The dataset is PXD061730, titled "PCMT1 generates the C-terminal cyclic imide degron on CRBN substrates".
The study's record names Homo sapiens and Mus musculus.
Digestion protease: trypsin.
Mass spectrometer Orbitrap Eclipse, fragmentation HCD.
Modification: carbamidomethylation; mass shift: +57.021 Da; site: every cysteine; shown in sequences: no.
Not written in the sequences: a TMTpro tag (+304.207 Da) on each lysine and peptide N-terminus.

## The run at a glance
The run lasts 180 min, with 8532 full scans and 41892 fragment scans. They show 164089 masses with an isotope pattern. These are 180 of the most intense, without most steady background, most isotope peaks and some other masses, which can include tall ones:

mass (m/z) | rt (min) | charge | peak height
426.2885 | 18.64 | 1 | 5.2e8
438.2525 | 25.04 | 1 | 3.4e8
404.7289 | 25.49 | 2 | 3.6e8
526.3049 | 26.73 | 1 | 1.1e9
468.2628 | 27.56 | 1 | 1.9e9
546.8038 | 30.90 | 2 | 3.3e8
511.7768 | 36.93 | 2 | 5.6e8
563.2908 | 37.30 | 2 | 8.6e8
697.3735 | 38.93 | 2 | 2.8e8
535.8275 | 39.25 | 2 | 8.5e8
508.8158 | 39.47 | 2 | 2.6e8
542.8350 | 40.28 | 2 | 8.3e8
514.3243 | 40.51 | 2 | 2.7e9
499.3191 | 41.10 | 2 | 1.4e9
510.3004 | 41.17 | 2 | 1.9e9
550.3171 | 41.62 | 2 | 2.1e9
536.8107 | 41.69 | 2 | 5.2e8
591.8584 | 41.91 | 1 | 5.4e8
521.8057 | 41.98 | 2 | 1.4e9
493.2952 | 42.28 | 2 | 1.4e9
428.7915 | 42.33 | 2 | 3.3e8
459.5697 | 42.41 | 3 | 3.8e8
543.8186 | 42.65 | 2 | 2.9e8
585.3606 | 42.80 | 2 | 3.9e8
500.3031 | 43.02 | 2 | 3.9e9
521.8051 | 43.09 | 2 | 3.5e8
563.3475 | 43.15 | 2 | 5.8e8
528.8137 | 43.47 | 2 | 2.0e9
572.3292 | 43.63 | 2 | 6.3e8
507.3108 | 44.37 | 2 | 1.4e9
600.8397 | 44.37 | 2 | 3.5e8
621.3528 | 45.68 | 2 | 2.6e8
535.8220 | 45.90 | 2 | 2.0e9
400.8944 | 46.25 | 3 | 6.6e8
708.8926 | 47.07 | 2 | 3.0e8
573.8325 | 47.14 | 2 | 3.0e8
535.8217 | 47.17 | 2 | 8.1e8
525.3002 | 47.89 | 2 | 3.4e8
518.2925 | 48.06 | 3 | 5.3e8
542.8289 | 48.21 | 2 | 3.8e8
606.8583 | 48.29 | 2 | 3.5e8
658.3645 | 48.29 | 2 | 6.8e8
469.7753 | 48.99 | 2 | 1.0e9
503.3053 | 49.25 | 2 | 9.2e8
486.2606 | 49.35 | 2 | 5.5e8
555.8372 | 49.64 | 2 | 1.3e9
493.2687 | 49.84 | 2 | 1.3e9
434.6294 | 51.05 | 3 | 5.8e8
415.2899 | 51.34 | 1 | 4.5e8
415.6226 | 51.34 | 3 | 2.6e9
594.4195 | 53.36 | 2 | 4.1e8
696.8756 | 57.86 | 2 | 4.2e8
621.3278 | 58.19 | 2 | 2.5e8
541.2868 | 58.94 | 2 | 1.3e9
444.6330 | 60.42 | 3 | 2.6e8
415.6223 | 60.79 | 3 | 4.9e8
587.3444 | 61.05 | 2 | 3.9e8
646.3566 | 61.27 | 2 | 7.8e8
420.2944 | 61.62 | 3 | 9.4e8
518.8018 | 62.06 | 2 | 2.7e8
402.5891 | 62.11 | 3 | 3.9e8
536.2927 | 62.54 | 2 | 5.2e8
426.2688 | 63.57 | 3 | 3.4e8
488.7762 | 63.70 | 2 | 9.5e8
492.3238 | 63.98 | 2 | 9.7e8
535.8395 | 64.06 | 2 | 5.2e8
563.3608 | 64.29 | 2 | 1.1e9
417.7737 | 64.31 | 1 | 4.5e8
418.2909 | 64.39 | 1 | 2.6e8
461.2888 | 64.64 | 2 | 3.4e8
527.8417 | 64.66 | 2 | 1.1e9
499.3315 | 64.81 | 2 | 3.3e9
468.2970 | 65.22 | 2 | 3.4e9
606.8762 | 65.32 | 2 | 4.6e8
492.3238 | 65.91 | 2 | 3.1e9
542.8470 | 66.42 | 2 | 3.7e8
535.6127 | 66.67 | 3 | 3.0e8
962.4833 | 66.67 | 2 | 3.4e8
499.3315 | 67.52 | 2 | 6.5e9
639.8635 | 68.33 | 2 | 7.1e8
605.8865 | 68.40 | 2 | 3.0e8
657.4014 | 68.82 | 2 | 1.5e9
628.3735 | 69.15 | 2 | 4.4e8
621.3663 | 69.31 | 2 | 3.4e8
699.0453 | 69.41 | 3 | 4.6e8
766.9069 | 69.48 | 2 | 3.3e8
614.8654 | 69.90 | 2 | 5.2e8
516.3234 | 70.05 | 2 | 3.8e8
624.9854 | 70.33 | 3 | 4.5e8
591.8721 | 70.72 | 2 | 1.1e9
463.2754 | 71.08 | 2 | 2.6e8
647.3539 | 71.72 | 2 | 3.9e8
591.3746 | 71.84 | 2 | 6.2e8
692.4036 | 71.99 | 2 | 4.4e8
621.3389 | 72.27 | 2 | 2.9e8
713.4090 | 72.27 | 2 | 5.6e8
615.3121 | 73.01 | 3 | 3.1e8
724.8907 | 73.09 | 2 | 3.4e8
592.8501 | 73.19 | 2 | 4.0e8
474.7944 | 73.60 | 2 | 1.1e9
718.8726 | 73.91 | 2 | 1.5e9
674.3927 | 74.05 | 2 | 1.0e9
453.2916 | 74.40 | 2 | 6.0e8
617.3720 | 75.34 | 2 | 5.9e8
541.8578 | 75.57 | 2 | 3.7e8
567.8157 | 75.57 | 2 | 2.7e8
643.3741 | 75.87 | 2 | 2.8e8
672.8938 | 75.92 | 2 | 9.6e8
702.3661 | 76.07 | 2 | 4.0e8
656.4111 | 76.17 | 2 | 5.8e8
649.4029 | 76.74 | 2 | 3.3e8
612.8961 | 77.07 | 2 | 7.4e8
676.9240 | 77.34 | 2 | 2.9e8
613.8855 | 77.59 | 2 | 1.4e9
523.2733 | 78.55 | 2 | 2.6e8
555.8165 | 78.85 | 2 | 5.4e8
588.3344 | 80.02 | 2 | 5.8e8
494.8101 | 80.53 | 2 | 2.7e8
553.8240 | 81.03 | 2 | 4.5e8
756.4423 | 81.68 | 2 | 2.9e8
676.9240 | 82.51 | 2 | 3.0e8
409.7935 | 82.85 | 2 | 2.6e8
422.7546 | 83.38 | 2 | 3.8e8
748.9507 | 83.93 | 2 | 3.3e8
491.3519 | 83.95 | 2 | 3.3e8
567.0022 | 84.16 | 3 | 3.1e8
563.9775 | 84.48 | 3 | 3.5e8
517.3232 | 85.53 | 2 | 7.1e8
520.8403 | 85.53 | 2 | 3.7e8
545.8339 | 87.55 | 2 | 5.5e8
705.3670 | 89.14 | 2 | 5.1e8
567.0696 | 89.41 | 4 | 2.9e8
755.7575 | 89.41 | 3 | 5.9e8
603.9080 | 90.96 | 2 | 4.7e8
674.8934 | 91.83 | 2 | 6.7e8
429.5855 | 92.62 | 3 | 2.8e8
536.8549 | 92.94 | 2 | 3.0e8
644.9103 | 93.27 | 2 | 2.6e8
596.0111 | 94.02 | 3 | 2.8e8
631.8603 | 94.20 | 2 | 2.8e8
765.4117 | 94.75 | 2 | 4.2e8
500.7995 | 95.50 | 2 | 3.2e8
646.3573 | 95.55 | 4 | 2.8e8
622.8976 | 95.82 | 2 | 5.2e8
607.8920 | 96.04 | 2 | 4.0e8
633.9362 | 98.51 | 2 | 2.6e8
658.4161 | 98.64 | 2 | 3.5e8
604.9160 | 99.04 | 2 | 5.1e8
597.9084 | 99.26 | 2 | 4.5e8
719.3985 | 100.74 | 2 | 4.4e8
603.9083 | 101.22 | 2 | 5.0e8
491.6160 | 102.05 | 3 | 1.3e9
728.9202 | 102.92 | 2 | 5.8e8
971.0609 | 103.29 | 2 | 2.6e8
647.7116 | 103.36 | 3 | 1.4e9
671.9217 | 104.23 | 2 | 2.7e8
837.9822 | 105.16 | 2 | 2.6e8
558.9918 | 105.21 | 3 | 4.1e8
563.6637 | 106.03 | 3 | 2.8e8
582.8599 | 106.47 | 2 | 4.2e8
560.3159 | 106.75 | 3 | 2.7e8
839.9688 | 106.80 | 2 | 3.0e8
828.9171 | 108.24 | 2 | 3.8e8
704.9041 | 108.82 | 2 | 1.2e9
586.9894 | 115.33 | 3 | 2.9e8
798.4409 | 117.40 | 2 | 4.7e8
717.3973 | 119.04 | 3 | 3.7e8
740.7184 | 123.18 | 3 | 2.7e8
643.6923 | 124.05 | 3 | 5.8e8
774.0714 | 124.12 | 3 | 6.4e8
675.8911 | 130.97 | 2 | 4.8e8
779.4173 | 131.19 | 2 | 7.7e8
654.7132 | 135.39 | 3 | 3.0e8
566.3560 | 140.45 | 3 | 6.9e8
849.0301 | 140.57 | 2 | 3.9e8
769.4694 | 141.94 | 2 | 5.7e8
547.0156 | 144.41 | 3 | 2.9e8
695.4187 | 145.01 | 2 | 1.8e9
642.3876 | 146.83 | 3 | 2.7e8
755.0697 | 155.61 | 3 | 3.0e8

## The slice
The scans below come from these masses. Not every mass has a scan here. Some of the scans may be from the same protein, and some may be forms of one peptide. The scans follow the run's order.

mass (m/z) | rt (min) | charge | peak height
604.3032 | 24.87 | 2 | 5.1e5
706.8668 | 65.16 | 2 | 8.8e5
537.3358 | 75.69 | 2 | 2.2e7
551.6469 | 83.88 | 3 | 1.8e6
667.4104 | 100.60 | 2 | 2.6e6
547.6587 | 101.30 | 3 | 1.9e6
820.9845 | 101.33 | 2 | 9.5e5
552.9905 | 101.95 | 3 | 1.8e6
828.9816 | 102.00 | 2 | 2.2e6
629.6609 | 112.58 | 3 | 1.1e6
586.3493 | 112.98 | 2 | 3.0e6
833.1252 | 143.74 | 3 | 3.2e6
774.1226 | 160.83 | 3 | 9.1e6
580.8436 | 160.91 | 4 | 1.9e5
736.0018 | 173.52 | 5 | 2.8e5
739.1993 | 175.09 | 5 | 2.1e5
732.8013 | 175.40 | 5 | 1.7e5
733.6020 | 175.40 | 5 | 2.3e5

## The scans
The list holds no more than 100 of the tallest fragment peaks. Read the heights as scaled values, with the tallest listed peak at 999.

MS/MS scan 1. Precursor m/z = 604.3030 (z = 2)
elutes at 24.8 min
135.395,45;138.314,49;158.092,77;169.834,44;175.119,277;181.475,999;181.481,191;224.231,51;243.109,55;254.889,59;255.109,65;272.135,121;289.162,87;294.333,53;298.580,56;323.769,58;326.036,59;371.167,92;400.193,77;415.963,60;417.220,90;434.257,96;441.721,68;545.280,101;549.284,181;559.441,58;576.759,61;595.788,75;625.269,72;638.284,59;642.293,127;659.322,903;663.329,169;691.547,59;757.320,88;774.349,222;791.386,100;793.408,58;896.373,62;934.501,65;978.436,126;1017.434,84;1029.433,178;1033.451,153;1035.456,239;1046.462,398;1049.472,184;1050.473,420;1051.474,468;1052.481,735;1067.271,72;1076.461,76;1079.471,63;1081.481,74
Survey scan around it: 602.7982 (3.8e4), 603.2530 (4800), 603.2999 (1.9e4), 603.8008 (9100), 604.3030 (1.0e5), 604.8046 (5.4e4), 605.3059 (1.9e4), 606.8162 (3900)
ID: EDNQQNR
Assignment confidence: high
Protein: cAMP-regulated phosphoprotein 21 (ARPP21, Q9UBL0, Homo sapiens)
Assigned peaks: 158.09 y1-NH3+, 175.12 y1+, 272.14 y2-NH3+, 289.16 y2+, 371.17 internal NQQ, 400.19 y3-NH3+, 417.22 y3+, 434.26 b1+, 545.28 y4+, 549.28 b2+, 595.79 p-NH3++, 642.29 y5-NH3+, 659.32 y5+, 663.33 b3+, 757.32 y6-NH3+, 774.35 y6+, 791.39 b4+

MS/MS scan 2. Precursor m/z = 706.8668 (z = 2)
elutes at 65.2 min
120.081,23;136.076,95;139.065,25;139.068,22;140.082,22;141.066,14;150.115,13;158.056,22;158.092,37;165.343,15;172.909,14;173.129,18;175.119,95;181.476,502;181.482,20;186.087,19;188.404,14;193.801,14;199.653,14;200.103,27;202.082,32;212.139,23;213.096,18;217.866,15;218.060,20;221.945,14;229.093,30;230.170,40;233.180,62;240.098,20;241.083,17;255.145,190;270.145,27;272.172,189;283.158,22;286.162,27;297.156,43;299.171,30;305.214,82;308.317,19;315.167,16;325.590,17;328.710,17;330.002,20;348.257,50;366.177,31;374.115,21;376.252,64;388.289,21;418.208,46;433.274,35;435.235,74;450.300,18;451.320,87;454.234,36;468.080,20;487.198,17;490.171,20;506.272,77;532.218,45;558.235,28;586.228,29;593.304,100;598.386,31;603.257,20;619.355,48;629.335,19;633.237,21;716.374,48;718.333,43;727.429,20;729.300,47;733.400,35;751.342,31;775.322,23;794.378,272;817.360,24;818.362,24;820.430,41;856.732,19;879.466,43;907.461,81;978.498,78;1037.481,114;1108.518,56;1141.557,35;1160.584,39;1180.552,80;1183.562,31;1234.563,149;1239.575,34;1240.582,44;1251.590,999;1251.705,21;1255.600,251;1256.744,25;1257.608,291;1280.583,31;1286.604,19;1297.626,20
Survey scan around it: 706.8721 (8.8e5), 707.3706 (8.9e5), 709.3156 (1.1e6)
ID: AGCSNIAYPR
Assignment confidence: high
Protein: Sodium/myo-inositol cotransporter (Slc5a3, Q9JKZ2)
Assigned peaks: 136.08 Imm-Y, 158.09 y1-NH3+, 175.12 y1+, 255.15 y2-NH3+, 272.17 y2+, 297.16 internal SNI-H2O, 299.17 internal NIA, 305.21 tag ion, 315.17 internal SNI, 348.26 a1+, 376.25 b1+, 418.21 y3-NH3+, 433.27 b2+, 435.24 y3+, 506.27 y4+, 593.30 b3+, 619.36 y5+, 716.37 y6-NH3+, 733.40 y6+, 794.38 b5+, 820.43 y7+, 879.47 a6+, 907.46 b6+, 978.50 b7+, 1037.48 y9+, 1141.56 b8+

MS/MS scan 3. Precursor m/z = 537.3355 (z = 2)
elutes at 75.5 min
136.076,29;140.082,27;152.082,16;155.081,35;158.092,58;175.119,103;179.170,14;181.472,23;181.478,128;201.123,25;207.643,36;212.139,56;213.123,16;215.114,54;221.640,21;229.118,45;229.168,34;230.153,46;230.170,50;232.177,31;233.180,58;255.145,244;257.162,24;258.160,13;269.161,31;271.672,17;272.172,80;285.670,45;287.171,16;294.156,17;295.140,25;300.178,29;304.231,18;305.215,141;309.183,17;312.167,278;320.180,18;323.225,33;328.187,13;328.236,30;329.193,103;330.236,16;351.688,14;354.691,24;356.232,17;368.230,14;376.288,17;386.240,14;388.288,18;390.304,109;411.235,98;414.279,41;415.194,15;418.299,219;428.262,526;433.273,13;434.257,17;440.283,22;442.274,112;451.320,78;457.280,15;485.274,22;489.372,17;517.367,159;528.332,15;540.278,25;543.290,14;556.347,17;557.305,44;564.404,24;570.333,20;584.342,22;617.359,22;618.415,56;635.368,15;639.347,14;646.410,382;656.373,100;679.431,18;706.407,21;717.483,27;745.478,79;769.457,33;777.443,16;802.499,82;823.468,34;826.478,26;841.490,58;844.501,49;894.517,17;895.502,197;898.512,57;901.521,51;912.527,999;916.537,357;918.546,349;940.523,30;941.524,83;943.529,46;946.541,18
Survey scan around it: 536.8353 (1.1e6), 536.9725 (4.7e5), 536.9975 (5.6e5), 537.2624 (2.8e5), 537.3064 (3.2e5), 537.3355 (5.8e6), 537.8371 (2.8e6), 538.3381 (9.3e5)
ID: IVEVGPR
Assignment confidence: high
Protein: Hydroxymethylglutaryl-CoA lyase, mitochondrial (Hmgcl, P38060) (or a close relative)
Assigned peaks: 158.09 y1-NH3+, 175.12 y1+, 255.15 y2-NH3+, 272.17 y2+, 305.22 tag ion, 312.17 y3-NH3+, 320.18 y6-NH3++, 328.19 internal VEV, 329.19 y3+, 390.30 a1+, 411.24 y4-NH3+, 418.30 b1+, 428.26 y4+, 489.37 a2+, 517.37 b2+, 528.33 p-H2O++, 540.28 y5-NH3+, 557.31 y5+, 618.42 a3+, 639.35 y6-NH3+, 646.41 b3+, 656.37 y6+, 717.48 a4+, 745.48 b4+, 802.50 b5+

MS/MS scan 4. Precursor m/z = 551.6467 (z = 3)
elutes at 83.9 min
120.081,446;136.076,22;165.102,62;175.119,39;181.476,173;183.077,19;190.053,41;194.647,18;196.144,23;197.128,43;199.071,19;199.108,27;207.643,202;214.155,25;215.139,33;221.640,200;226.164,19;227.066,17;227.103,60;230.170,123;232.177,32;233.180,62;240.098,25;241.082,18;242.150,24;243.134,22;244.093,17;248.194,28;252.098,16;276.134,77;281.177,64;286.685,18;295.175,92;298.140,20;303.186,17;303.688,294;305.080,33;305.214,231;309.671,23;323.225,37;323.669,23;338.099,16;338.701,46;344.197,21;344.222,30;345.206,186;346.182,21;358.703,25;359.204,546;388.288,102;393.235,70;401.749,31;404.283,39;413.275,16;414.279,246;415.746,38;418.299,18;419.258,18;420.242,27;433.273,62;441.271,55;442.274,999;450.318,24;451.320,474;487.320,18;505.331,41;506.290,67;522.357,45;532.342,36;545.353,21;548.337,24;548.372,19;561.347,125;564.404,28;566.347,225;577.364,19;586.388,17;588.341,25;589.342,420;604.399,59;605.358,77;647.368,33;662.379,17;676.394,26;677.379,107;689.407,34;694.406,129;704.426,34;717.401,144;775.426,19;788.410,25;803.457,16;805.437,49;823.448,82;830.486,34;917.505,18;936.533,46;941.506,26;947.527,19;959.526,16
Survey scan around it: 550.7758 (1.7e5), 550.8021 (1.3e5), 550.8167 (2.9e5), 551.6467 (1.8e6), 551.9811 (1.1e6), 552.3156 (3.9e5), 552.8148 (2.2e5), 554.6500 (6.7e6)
ID: HFQLEQDK
Assignment confidence: high
Protein: Fatty acid synthase (Fasn, P19096)
Assigned peaks: 120.08 Imm-F, 214.16 internal QL-CO, 215.14 internal LE-CO, 221.64 b1++, 226.16 y1++, 242.15 internal QL, 243.13 internal LE, 244.09 internal QD, 276.13 internal FQ, 295.18 b2++, 305.21 tag ion, 338.70 y3-H2O++, 359.20 b3++, 414.28 a1+, 415.75 b4++, 442.27 b1+, 451.32 y1+, 548.34 y2-H2O+, 561.35 a2+, 566.35 y2+, 589.34 b2+, 676.39 y3-H2O+, 677.38 y3-NH3+, 689.41 a3+, 694.41 y3+, 717.40 b3+, 805.44 y4-H2O+, 823.45 y4+, 830.49 b4+, 936.53 y5+, 959.53 b5+

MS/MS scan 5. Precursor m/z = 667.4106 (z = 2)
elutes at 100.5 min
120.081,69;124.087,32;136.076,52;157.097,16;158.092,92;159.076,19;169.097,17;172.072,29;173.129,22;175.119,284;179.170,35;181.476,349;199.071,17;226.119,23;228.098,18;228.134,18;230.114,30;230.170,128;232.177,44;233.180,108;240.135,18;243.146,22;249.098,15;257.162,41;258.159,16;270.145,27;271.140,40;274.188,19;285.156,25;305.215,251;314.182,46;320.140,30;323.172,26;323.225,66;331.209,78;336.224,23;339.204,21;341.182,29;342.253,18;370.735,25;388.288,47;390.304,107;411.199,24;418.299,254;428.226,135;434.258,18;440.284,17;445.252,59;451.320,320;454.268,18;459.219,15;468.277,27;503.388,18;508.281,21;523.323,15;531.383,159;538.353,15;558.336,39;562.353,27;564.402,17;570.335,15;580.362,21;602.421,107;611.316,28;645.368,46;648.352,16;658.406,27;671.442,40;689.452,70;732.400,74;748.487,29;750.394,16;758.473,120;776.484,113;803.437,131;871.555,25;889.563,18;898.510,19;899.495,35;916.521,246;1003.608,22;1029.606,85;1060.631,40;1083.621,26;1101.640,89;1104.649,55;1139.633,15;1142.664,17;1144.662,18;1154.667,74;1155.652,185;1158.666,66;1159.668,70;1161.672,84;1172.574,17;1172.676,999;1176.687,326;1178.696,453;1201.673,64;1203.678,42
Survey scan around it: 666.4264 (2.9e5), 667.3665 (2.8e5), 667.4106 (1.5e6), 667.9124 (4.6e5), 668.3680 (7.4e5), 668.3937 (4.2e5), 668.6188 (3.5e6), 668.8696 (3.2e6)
ID: LLASSINGVR
Assignment confidence: high
Protein: E3 ubiquitin-protein ligase TRIM32 (Trim32, Q8CH72)
Assigned peaks: 158.09 y1-NH3+, 175.12 y1+, 257.16 y2-NH3+, 271.14 internal NGV, 274.19 y2+, 285.16 internal ING, 305.22 tag ion, 314.18 y3-NH3+, 331.21 y3+, 390.30 a1+, 418.30 b1+, 428.23 y4-NH3+, 445.25 y4+, 503.39 a2+, 531.38 b2+, 558.34 y5+, 602.42 b3+, 645.37 y6+, 658.41 p-H2O++, 671.44 b4-H2O+, 689.45 b4+, 732.40 y7+, 748.49 a5+, 758.47 b5-H2O+, 776.48 b5+, 803.44 y8+, 871.56 b6-H2O+, 889.56 b6+, 898.51 y9-H2O+, 899.50 y9-NH3+, 916.52 y9+, 1003.61 b7+, 1060.63 b8+

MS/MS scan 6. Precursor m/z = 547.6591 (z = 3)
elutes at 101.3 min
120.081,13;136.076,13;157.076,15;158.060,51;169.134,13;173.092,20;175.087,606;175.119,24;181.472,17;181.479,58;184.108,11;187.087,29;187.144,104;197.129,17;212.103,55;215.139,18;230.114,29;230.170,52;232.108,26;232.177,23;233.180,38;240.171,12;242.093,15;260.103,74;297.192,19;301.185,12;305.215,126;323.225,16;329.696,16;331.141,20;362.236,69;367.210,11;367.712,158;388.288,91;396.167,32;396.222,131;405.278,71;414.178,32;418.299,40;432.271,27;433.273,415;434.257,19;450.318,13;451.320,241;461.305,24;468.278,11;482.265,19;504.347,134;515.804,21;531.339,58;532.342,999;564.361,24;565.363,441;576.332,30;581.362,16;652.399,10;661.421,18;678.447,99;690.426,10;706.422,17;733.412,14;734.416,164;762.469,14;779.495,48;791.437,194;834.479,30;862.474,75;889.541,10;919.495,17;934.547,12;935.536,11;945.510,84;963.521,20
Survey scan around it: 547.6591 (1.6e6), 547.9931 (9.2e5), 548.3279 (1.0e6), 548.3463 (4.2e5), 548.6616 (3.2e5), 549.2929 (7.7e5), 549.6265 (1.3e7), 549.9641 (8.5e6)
ID: GAVW[Oxidation]GATLNK
Assignment confidence: fairly high
Protein: Serine-threonine kinase receptor-associated protein (Strap, Q9Z1Z2)
Assigned peaks: 173.09 internal AT, 187.14 internal TL-CO, 197.13 internal TL-H2O, 212.10 internal GAT-H2O, 215.14 internal TL, 230.11 internal GAT, 232.11 internal W[Oxidation]G-CO, 260.10 internal W[Oxidation]G, 305.22 tag ion, 331.14 internal W[Oxidation]GA, 362.24 b1+, 405.28 a2+, 433.27 b2+, 451.32 y1+, 504.35 a3+, 532.34 b3+, 565.36 y2+, 661.42 y3-NH3+, 678.45 y3+, 706.42 a4+, 734.42 b4+, 762.47 y4-NH3+, 779.50 y4+, 791.44 b5+, 834.48 a6+, 862.47 b6+, 889.54 y6-H2O+, 945.51 b7-H2O+, 963.52 b7+

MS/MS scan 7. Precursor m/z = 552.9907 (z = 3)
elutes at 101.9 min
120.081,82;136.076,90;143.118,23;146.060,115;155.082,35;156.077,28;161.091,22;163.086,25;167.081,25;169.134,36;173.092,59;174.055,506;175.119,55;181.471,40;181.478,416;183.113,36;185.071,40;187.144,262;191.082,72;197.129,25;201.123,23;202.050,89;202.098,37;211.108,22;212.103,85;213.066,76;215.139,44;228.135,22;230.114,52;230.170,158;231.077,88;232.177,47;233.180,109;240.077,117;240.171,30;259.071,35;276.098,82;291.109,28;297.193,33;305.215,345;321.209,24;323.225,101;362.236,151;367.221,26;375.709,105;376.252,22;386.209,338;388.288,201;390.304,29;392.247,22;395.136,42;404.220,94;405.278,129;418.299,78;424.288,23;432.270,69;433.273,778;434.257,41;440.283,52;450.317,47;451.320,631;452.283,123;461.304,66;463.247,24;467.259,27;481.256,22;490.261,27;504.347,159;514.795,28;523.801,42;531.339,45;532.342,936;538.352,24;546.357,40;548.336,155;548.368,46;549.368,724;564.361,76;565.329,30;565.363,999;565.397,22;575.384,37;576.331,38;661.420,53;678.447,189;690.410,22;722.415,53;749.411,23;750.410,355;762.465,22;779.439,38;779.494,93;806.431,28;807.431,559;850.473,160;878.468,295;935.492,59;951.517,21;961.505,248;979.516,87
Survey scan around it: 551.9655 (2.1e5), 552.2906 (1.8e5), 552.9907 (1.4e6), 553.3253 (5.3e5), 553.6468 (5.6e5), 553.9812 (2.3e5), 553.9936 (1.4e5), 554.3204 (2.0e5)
Compared with scan 6, this peptide measures about 15.99 Da heavier. The peaks in common include scan 6's b1+, b2+, b3+, y1+, y2+, y3+ and y4+. Moved by the same mass: scan 6's b4+ to 750.41, b5+ to 807.43, b6+ to 878.47, b7+ to 979.52.
ID: GAVW[Dioxidation]GATLNK
Assignment confidence: fairly high
Protein: Serine-threonine kinase receptor-associated protein (Strap, Q9Z1Z2)
Assigned peaks: 155.08 internal AT-H2O, 173.09 internal AT, 187.14 internal TL-CO, 197.13 internal TL-H2O, 212.10 internal GAT-H2O, 215.14 internal TL, 228.14 internal LN, 230.11 internal GAT, 276.10 internal W[Dioxidation]G, 305.22 tag ion, 362.24 b1+, 405.28 a2+, 433.27 b2+, 451.32 y1+, 504.35 a3+, 532.34 b3+, 548.34 y2-NH3+, 565.36 y2+, 661.42 y3-NH3+, 678.45 y3+, 722.42 a4+, 750.41 b4+, 762.47 y4-NH3+, 779.44 a5+, 779.49 y4+, 807.43 b5+, 850.47 a6+, 878.47 b6+, 951.52 a7+, 961.51 b7-H2O+, 979.52 b7+

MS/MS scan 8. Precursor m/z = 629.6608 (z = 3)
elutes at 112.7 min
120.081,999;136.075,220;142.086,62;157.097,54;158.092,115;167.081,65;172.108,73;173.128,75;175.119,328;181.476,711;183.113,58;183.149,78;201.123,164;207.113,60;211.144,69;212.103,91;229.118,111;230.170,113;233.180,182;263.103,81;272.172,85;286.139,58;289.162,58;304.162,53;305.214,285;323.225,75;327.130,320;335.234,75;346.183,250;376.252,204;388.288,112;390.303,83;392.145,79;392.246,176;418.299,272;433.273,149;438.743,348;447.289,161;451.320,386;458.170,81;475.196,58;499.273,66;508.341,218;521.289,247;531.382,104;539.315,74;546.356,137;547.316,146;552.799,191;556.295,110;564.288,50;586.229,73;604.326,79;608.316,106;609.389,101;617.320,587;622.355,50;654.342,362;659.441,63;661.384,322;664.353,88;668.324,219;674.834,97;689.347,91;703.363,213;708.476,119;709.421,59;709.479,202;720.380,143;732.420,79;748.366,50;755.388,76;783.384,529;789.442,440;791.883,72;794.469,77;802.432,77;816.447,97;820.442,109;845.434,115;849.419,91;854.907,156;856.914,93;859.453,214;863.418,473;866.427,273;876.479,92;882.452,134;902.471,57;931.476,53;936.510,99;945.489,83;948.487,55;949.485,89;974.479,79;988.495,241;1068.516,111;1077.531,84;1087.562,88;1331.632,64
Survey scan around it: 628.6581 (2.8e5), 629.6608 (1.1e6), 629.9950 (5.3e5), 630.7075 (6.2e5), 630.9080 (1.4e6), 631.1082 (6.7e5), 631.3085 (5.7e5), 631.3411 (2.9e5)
ID: SFDEVEGVFGR[Methyl]GGGR
Assignment confidence: fairly high
Protein: GRB10-interacting GYF protein 2 (Gigyf2, Q6Y7W8)
Assigned peaks: 120.08 Imm-F, 158.09 y1-NH3+, 175.12 y1+, 286.14 internal VEG, 289.16 y3+, 305.21 tag ion, 346.18 y4+, 392.15 internal FDE, 392.25 b1+, 438.74 y9++, 499.27 y5-NH3+, 539.32 b2+, 552.80 y11++, 556.30 y6-NH3+, 608.32 y12-H2O++, 617.32 y12++, 654.34 b3+, 674.83 y13++, 703.36 y7-NH3+, 748.37 y14++, 755.39 a4+, 783.38 b4+, 802.43 y8-NH3+, 859.45 y9-NH3+, 876.48 y9+, 882.45 b5+, 988.50 y10-NH3+, 1068.52 b7+, 1087.56 y11-NH3+, 1331.63 y13-NH3+

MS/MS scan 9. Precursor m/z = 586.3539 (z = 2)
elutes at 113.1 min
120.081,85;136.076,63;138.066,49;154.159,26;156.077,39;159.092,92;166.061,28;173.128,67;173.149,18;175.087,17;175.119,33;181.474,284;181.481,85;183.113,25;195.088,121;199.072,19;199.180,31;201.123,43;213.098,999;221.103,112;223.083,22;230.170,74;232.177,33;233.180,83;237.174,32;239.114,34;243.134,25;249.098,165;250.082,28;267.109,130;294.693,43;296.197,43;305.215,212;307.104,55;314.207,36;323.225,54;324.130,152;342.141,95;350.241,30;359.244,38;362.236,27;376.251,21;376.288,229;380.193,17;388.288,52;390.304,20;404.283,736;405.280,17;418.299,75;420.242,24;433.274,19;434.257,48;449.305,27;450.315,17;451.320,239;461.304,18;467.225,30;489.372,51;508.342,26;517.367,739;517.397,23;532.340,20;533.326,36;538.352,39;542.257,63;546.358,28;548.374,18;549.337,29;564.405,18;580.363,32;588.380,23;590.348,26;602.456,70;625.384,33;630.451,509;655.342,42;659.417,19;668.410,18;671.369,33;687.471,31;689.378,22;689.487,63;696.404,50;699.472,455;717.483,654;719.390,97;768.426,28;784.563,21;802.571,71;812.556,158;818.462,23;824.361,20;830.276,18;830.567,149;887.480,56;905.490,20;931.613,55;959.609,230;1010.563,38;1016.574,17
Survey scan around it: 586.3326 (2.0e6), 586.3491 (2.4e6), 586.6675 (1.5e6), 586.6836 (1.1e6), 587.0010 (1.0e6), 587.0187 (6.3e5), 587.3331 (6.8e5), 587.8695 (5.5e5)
ID: VLLSLEHG
Assignment confidence: high
Protein: Fatty acid synthase (Fasn, P19096)
Assigned peaks: 173.13 internal LS-CO, 183.11 internal LS-H2O, 195.09 y2-H2O+, 201.12 internal LS, 213.10 y2+, 239.11 internal EH-CO, 243.13 internal LE, 249.10 internal EH-H2O, 267.11 internal EH, 296.20 internal LLS-H2O, 305.22 tag ion, 314.21 internal LLS, 324.13 y3-H2O+, 342.14 y3+, 376.29 a1+, 380.19 internal LEH, 404.28 b1+, 467.23 internal SLEH, 489.37 a2+, 517.37 b2+, 542.26 y5+, 602.46 a3+, 630.45 b3+, 655.34 y6+, 689.49 a4+, 699.47 b4-H2O+, 717.48 b4+, 768.43 y7+, 802.57 a5+, 812.56 b5-H2O+, 830.57 b5+, 931.61 a6+, 959.61 b6+

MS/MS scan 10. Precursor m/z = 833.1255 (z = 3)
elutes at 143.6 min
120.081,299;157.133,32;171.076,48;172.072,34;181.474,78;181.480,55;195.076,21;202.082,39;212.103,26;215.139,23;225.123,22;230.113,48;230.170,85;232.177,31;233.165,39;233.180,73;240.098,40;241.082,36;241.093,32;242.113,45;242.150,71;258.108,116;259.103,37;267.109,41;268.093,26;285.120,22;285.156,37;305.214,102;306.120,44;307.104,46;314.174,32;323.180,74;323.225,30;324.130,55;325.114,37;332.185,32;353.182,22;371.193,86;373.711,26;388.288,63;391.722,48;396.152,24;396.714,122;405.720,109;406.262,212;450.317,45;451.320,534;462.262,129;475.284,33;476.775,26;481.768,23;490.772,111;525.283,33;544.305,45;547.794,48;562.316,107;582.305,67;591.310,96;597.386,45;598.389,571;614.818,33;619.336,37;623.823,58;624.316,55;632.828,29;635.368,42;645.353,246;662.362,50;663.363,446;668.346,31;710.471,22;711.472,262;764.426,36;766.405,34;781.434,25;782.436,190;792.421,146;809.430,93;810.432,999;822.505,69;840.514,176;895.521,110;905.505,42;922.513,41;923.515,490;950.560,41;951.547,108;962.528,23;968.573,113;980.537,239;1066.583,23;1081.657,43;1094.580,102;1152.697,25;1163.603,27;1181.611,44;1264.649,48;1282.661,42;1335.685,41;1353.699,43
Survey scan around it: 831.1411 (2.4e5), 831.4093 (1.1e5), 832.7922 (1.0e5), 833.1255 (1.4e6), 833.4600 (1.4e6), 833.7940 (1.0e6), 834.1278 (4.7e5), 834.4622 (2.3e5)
ID: TEGAFGLYRGLAPNFM[Oxidation]K via the M+1 peak
Assignment confidence: very low
Other possibilities: TEGAFLGYRGLAPNFM[Oxidation]K via the M+1 peak (very low)
These differ by one swap of neighbours.
Protein: Isoform 2 of Mitochondrial adenyl nucleotide antiporter SLC25A25 (Slc25a25, A2ASZ8-2) (or a close relative), if the peptide is right
Assigned peaks (best match): 120.08 Imm-F, 240.10 internal EGA-H2O, 242.15 internal GLA, 258.11 internal EGA, 305.21 tag ion, 406.26 b1+, 451.32 y1+, 562.32 y7-NH3++, 635.37 a4+, 645.35 b4-H2O+, 663.36 b4+, 782.44 a5+, 792.42 b5-H2O+, 810.43 b5+, 962.53 b7-H2O+, 980.54 b7+

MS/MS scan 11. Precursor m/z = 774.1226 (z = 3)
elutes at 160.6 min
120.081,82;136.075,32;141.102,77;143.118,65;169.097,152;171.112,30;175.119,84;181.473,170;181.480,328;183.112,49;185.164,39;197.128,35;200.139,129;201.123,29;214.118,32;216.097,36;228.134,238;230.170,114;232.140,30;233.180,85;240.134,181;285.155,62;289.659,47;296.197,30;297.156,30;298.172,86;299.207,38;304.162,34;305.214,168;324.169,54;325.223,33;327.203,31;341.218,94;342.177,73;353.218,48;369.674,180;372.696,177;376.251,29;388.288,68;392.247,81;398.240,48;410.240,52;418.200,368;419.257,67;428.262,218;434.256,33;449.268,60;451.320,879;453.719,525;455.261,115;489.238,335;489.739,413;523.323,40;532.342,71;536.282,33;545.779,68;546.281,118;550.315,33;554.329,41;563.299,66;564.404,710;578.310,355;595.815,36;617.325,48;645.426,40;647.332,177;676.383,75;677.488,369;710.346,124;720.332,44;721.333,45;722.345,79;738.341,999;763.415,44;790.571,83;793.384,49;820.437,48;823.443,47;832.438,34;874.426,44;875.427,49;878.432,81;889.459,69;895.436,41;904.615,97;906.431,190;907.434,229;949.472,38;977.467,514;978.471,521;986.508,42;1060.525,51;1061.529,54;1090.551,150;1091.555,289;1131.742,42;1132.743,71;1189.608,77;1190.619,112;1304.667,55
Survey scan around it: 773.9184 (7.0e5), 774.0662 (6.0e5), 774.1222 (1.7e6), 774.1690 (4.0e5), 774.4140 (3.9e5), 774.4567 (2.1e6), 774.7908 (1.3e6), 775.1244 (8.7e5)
ID: SGECPAALVGGINLLLK
Assignment confidence: high
Protein: Fatty acid synthase (Fasn, P19096)
Assigned peaks: 214.12 internal VGG, 228.13 internal GGI, 240.13 internal PAA, 285.16 internal GIN, 305.21 tag ion, 327.20 internal LVGG, 341.22 internal INL, 342.18 internal GGIN, 353.22 internal PAAL, 392.25 b1+, 398.24 internal GINL, 449.27 b2+, 451.32 y1+, 550.32 a3+, 564.40 y2+, 578.31 b3+, 677.49 y3+, 710.35 a4+, 720.33 b4-H2O+, 738.34 b4+, 790.57 y4+, 878.43 a6+, 904.62 y5+, 906.43 b6+, 949.47 a7+, 977.47 b7+, 978.47 b7+ iso1, 1090.55 b8+, 1131.74 y8+

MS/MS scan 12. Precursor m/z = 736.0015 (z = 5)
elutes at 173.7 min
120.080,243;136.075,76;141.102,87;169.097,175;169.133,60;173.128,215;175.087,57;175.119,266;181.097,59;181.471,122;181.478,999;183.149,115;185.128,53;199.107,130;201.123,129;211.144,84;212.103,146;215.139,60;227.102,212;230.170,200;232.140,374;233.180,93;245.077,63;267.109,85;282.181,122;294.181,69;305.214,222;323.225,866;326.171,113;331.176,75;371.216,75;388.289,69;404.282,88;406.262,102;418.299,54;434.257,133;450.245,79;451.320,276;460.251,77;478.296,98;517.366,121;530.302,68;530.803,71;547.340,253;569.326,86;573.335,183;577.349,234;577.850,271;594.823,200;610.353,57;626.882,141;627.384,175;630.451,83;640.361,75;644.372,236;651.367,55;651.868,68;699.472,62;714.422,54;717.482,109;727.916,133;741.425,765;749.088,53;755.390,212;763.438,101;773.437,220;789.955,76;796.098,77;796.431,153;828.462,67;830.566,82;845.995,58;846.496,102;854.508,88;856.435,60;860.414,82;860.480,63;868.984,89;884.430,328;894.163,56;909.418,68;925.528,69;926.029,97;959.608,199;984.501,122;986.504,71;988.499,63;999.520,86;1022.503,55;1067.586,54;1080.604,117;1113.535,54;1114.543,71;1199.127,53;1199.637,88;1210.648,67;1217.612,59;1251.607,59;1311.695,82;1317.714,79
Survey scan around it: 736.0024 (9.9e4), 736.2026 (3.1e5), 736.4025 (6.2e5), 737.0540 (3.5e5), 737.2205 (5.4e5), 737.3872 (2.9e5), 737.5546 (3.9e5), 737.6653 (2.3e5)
Compared with scan 9, the neutral mass is about 2504.28 Da heavier. Recurring here: scan 9's b1+, b2+, b3+, b4+, b5+ and b6+.
ID: VLLSLEHGVW[Oxidation]APNLHFHNPNPEIPALLDGR
Assignment confidence: fairly high
Protein: Fatty acid synthase (Fasn, P19096)
Assigned peaks: 120.08 Imm-F, 175.12 y1+, 232.14 y2+, 282.18 internal IPA, 305.21 tag ion, 371.22 y7++, 404.28 b1+, 460.25 y4+, 517.37 b2+, 573.34 y5+, 577.35 b8++, 577.85 b8++ iso1, 626.88 b9++, 627.38 b9++ iso1, 630.45 b3+, 644.37 y6+, 699.47 b4-H2O+, 717.48 b4+, 727.92 b10++, 741.43 y7+, 763.44 b11++, 830.57 b5+, 854.51 y8+, 860.48 b13-NH3++, 868.98 b13++, 925.53 b14++, 926.03 b14++ iso1, 959.61 b6+, 1067.59 b16++, 1080.60 y10+

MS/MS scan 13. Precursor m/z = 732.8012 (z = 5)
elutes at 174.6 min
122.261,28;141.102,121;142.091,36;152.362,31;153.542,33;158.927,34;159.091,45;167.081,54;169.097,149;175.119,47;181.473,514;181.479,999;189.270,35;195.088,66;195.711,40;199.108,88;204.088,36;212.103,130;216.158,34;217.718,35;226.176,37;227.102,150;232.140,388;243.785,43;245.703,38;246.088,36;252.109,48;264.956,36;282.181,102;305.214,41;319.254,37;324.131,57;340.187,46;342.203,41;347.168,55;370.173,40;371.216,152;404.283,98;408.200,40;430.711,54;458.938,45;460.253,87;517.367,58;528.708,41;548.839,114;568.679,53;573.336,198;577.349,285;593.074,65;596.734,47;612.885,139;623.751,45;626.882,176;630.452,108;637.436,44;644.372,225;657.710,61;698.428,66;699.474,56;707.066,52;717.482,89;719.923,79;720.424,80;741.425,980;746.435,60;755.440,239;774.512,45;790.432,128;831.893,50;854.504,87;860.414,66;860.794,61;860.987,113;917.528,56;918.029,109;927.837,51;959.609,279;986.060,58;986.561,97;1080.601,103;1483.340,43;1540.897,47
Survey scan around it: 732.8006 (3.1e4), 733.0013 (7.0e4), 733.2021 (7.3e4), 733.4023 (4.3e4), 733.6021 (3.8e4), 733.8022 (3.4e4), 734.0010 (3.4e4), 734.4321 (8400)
Relative to scan 12, this peptide measures about 16.00 Da lighter. The peaks in common include scan 12's y2+, y4+, y5+, y6+, y7+, y7++, y8+ and y10+. Moved by the same mass, divided by the ion's charge: that scan's b10++ to 719.92, b11++ to 755.44, b13++ to 860.99, b14++ to 917.53.
ID: VLLSLEHGVWAPNLHFHNPNPEIPALLDGR
Assignment confidence: high
Protein: Fatty acid synthase (Fasn, P19096)
Assigned peaks: 141.10 internal AP-CO, 159.09 Imm-W, 169.10 internal AP, 175.12 y1+, 195.09 internal HG, 199.11 internal PE-CO, 212.10 internal PN, 227.10 internal PE, 232.14 y2+, 252.11 internal HN, 282.18 internal IPA, 305.21 tag ion, 324.13 internal EHG, 340.19 internal PEI, 342.20 internal LLD, 347.17 y3+, 371.22 y7++, 404.28 b1+, 460.25 y4+, 517.37 b2+, 548.84 b7++, 573.34 y5+, 577.35 b8++, 626.88 b9++, 630.45 b3+, 644.37 y6+, 657.71 b15+++, 699.47 b4-H2O+, 717.48 b4+, 719.92 b10++, 720.42 b10++ iso1, 741.43 y7+, 746.44 b11-H2O++, 755.44 b11++, 790.43 b18+++, 854.50 y8+, 860.79 b20+++, 860.99 b13++, 917.53 b14++, 918.03 b14++ iso1, 959.61 b6+, 986.06 b15++, 986.56 b15++ iso1, 1080.60 y10+

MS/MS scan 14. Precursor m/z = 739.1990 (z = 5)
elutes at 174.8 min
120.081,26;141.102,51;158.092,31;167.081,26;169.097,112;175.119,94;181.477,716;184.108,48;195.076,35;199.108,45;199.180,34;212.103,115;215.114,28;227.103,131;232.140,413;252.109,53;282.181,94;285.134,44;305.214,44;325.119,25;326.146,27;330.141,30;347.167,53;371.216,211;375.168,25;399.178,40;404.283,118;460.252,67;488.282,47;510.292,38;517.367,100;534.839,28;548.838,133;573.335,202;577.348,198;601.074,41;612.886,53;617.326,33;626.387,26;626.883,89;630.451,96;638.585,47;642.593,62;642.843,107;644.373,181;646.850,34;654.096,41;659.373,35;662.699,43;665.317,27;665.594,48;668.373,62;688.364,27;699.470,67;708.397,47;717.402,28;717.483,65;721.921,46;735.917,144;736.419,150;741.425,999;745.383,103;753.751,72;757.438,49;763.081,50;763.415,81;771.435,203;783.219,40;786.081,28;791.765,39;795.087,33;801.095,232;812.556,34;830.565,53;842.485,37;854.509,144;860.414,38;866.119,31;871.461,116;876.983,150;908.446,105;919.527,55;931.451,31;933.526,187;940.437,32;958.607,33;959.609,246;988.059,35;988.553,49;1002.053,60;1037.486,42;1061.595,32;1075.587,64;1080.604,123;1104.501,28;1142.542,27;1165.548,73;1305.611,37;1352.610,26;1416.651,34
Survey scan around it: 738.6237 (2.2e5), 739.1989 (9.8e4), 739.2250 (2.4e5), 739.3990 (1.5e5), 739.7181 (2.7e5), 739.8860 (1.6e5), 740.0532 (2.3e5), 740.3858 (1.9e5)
Compared with scan 13, this peptide measures about 31.99 Da heavier. Shared peaks include scan 13's y3+, y4+, y5+, y6+, y7+, y7++, y8+ and y10+. Moved by the same mass, divided by the ion's charge: that scan's b10++ to 735.92, b11++ to 771.44, b13++ to 876.98, b14++ to 933.53, b15++ to 1002.05.
ID: VLLSLEHGVW[Dioxidation]APNLHFHNPNPEIPALLDGR
Assignment confidence: fairly high
Protein: Fatty acid synthase (Fasn, P19096)
Assigned peaks: 120.08 Imm-F, 141.10 internal AP-CO, 158.09 y1-NH3+, 169.10 internal AP, 175.12 y1+, 184.11 internal PN-CO, 199.11 internal PE-CO, 212.10 internal PN, 215.11 y2-NH3+, 227.10 internal PE, 232.14 y2+, 252.11 internal HN, 282.18 internal IPA, 285.13 internal HF, 305.21 tag ion, 326.15 internal NPN, 330.14 y3-NH3+, 347.17 y3+, 371.22 y7++, 375.17 internal GVW[Dioxidation], 399.18 internal FHN, 404.28 b1+, 460.25 y4+, 510.29 internal PALLD, 517.37 b2+, 548.84 b7++, 573.34 y5+, 577.35 b8++, 626.88 b9++, 630.45 b3+, 644.37 y6+, 668.37 b15+++, 699.47 b4-H2O+, 717.40 b16+++, 717.48 b4+, 735.92 b10++, 736.42 b10++ iso1, 741.43 y7+, 763.08 b17+++, 763.42 b17+++ iso1, 771.44 b11++, 801.10 b18+++, 812.56 b5-H2O+, 830.57 b5+, 854.51 y8+, 871.46 b20+++, 876.98 b13++, 933.53 b14++, 959.61 b6+, 1002.05 b15++, 1075.59 b16++, 1080.60 y10+

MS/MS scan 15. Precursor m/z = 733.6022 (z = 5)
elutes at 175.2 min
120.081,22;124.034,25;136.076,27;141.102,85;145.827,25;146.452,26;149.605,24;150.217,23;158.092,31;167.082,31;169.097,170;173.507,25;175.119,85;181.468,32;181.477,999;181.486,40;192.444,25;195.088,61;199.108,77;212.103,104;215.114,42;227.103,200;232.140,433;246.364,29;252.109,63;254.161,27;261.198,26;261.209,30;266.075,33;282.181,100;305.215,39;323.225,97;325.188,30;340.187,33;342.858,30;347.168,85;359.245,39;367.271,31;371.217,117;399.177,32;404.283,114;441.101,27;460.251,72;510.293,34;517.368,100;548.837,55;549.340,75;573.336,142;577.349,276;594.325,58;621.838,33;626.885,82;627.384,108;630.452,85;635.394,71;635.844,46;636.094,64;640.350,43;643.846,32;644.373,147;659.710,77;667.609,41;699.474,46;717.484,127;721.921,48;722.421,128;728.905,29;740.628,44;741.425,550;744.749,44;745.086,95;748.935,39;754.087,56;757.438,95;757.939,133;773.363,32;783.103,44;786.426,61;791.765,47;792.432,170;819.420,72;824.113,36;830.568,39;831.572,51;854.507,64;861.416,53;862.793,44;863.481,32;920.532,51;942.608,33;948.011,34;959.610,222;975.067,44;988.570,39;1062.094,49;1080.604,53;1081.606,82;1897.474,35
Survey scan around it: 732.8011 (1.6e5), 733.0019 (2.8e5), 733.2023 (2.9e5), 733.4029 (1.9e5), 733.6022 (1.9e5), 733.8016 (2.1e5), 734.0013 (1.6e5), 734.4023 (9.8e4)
Against scan 13, this peptide measures about 4.01 Da heavier. The peaks in common include that scan's y3+, y4+, y5+, y6+, y7+, y7++, y8+ and y10+. Shifted by that mass, divided by the ion's charge: scan 13's b10++ to 721.92, b11++ to 757.44, b18+++ to 791.77.
ID: VLLSLEHGVW[Trp->Kynurenin]APNLHFHNPNPEIPALLDGR
Assignment confidence: fairly high
Protein: Fatty acid synthase (Fasn, P19096)
Assigned peaks: 120.08 Imm-F, 158.09 y1-NH3+, 175.12 y1+, 215.11 y2-NH3+, 232.14 y2+, 282.18 internal IPA, 305.22 tag ion, 325.19 internal PNL, 340.19 internal PEI, 347.17 y3+, 371.22 y7++, 399.18 internal FHN, 404.28 b1+, 460.25 y4+, 510.29 internal PALLD, 517.37 b2+, 548.84 b7++, 549.34 b7++ iso1, 573.34 y5+, 577.35 b8++, 626.89 b9++, 627.38 b9++ iso1, 630.45 b3+, 644.37 y6+, 699.47 b4-H2O+, 717.48 b4+, 721.92 b10++, 741.43 y7+, 757.44 b11++, 757.94 b11++ iso1, 791.77 b18+++, 824.11 b19+++, 830.57 b5+, 854.51 y8+, 959.61 b6+, 1080.60 y10+

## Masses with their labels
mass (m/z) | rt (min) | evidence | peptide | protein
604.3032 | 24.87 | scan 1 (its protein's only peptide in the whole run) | EDNQQNR | ARPP21 (rests on one peptide)
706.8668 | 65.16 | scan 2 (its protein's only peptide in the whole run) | AGCSNIAYPR | Slc5a3 (rests on one peptide)
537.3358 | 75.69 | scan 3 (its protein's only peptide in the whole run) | IVEVGPR | Hmgcl (or a close relative) (rests on one peptide)
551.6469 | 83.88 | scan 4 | HFQLEQDK | Fasn
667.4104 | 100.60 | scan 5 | LLASSINGVR | Trim32
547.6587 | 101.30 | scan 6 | GAVW[Oxidation]GATLNK | Strap
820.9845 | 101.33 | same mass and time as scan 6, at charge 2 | GAVW[Oxidation]GATLNK | Strap
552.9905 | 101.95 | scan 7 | GAVW[Dioxidation]GATLNK | Strap
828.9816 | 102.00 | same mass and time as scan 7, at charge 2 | GAVW[Dioxidation]GATLNK | Strap
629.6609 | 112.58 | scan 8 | SFDEVEGVFGR[Methyl]GGGR | Gigyf2
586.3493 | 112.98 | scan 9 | VLLSLEHG | Fasn
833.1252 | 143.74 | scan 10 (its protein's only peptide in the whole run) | TEGAFGLYRGLAPNFM[Oxidation]K via the M+1 peak (only a guess) | Slc25a25 (or a close relative), if the peptide is right (rests on one peptide)
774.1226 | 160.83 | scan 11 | SGECPAALVGGINLLLK | Fasn
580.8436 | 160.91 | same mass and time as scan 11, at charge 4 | SGECPAALVGGINLLLK | Fasn
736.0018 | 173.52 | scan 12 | VLLSLEHGVW[Oxidation]APNLHFHNPNPEIPALLDGR | Fasn
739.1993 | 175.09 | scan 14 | VLLSLEHGVW[Dioxidation]APNLHFHNPNPEIPALLDGR | Fasn
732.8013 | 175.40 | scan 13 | VLLSLEHGVWAPNLHFHNPNPEIPALLDGR | Fasn
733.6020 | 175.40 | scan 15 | VLLSLEHGVW[Trp->Kynurenin]APNLHFHNPNPEIPALLDGR | Fasn

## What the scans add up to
- Scans 4, 9, 11, 12, 13, 14 and 15: 4 peptides of Fatty acid synthase (Fasn, P19096). These scans cover residues 177-193, 344-373 and 1509-1516 of its 2504 residues.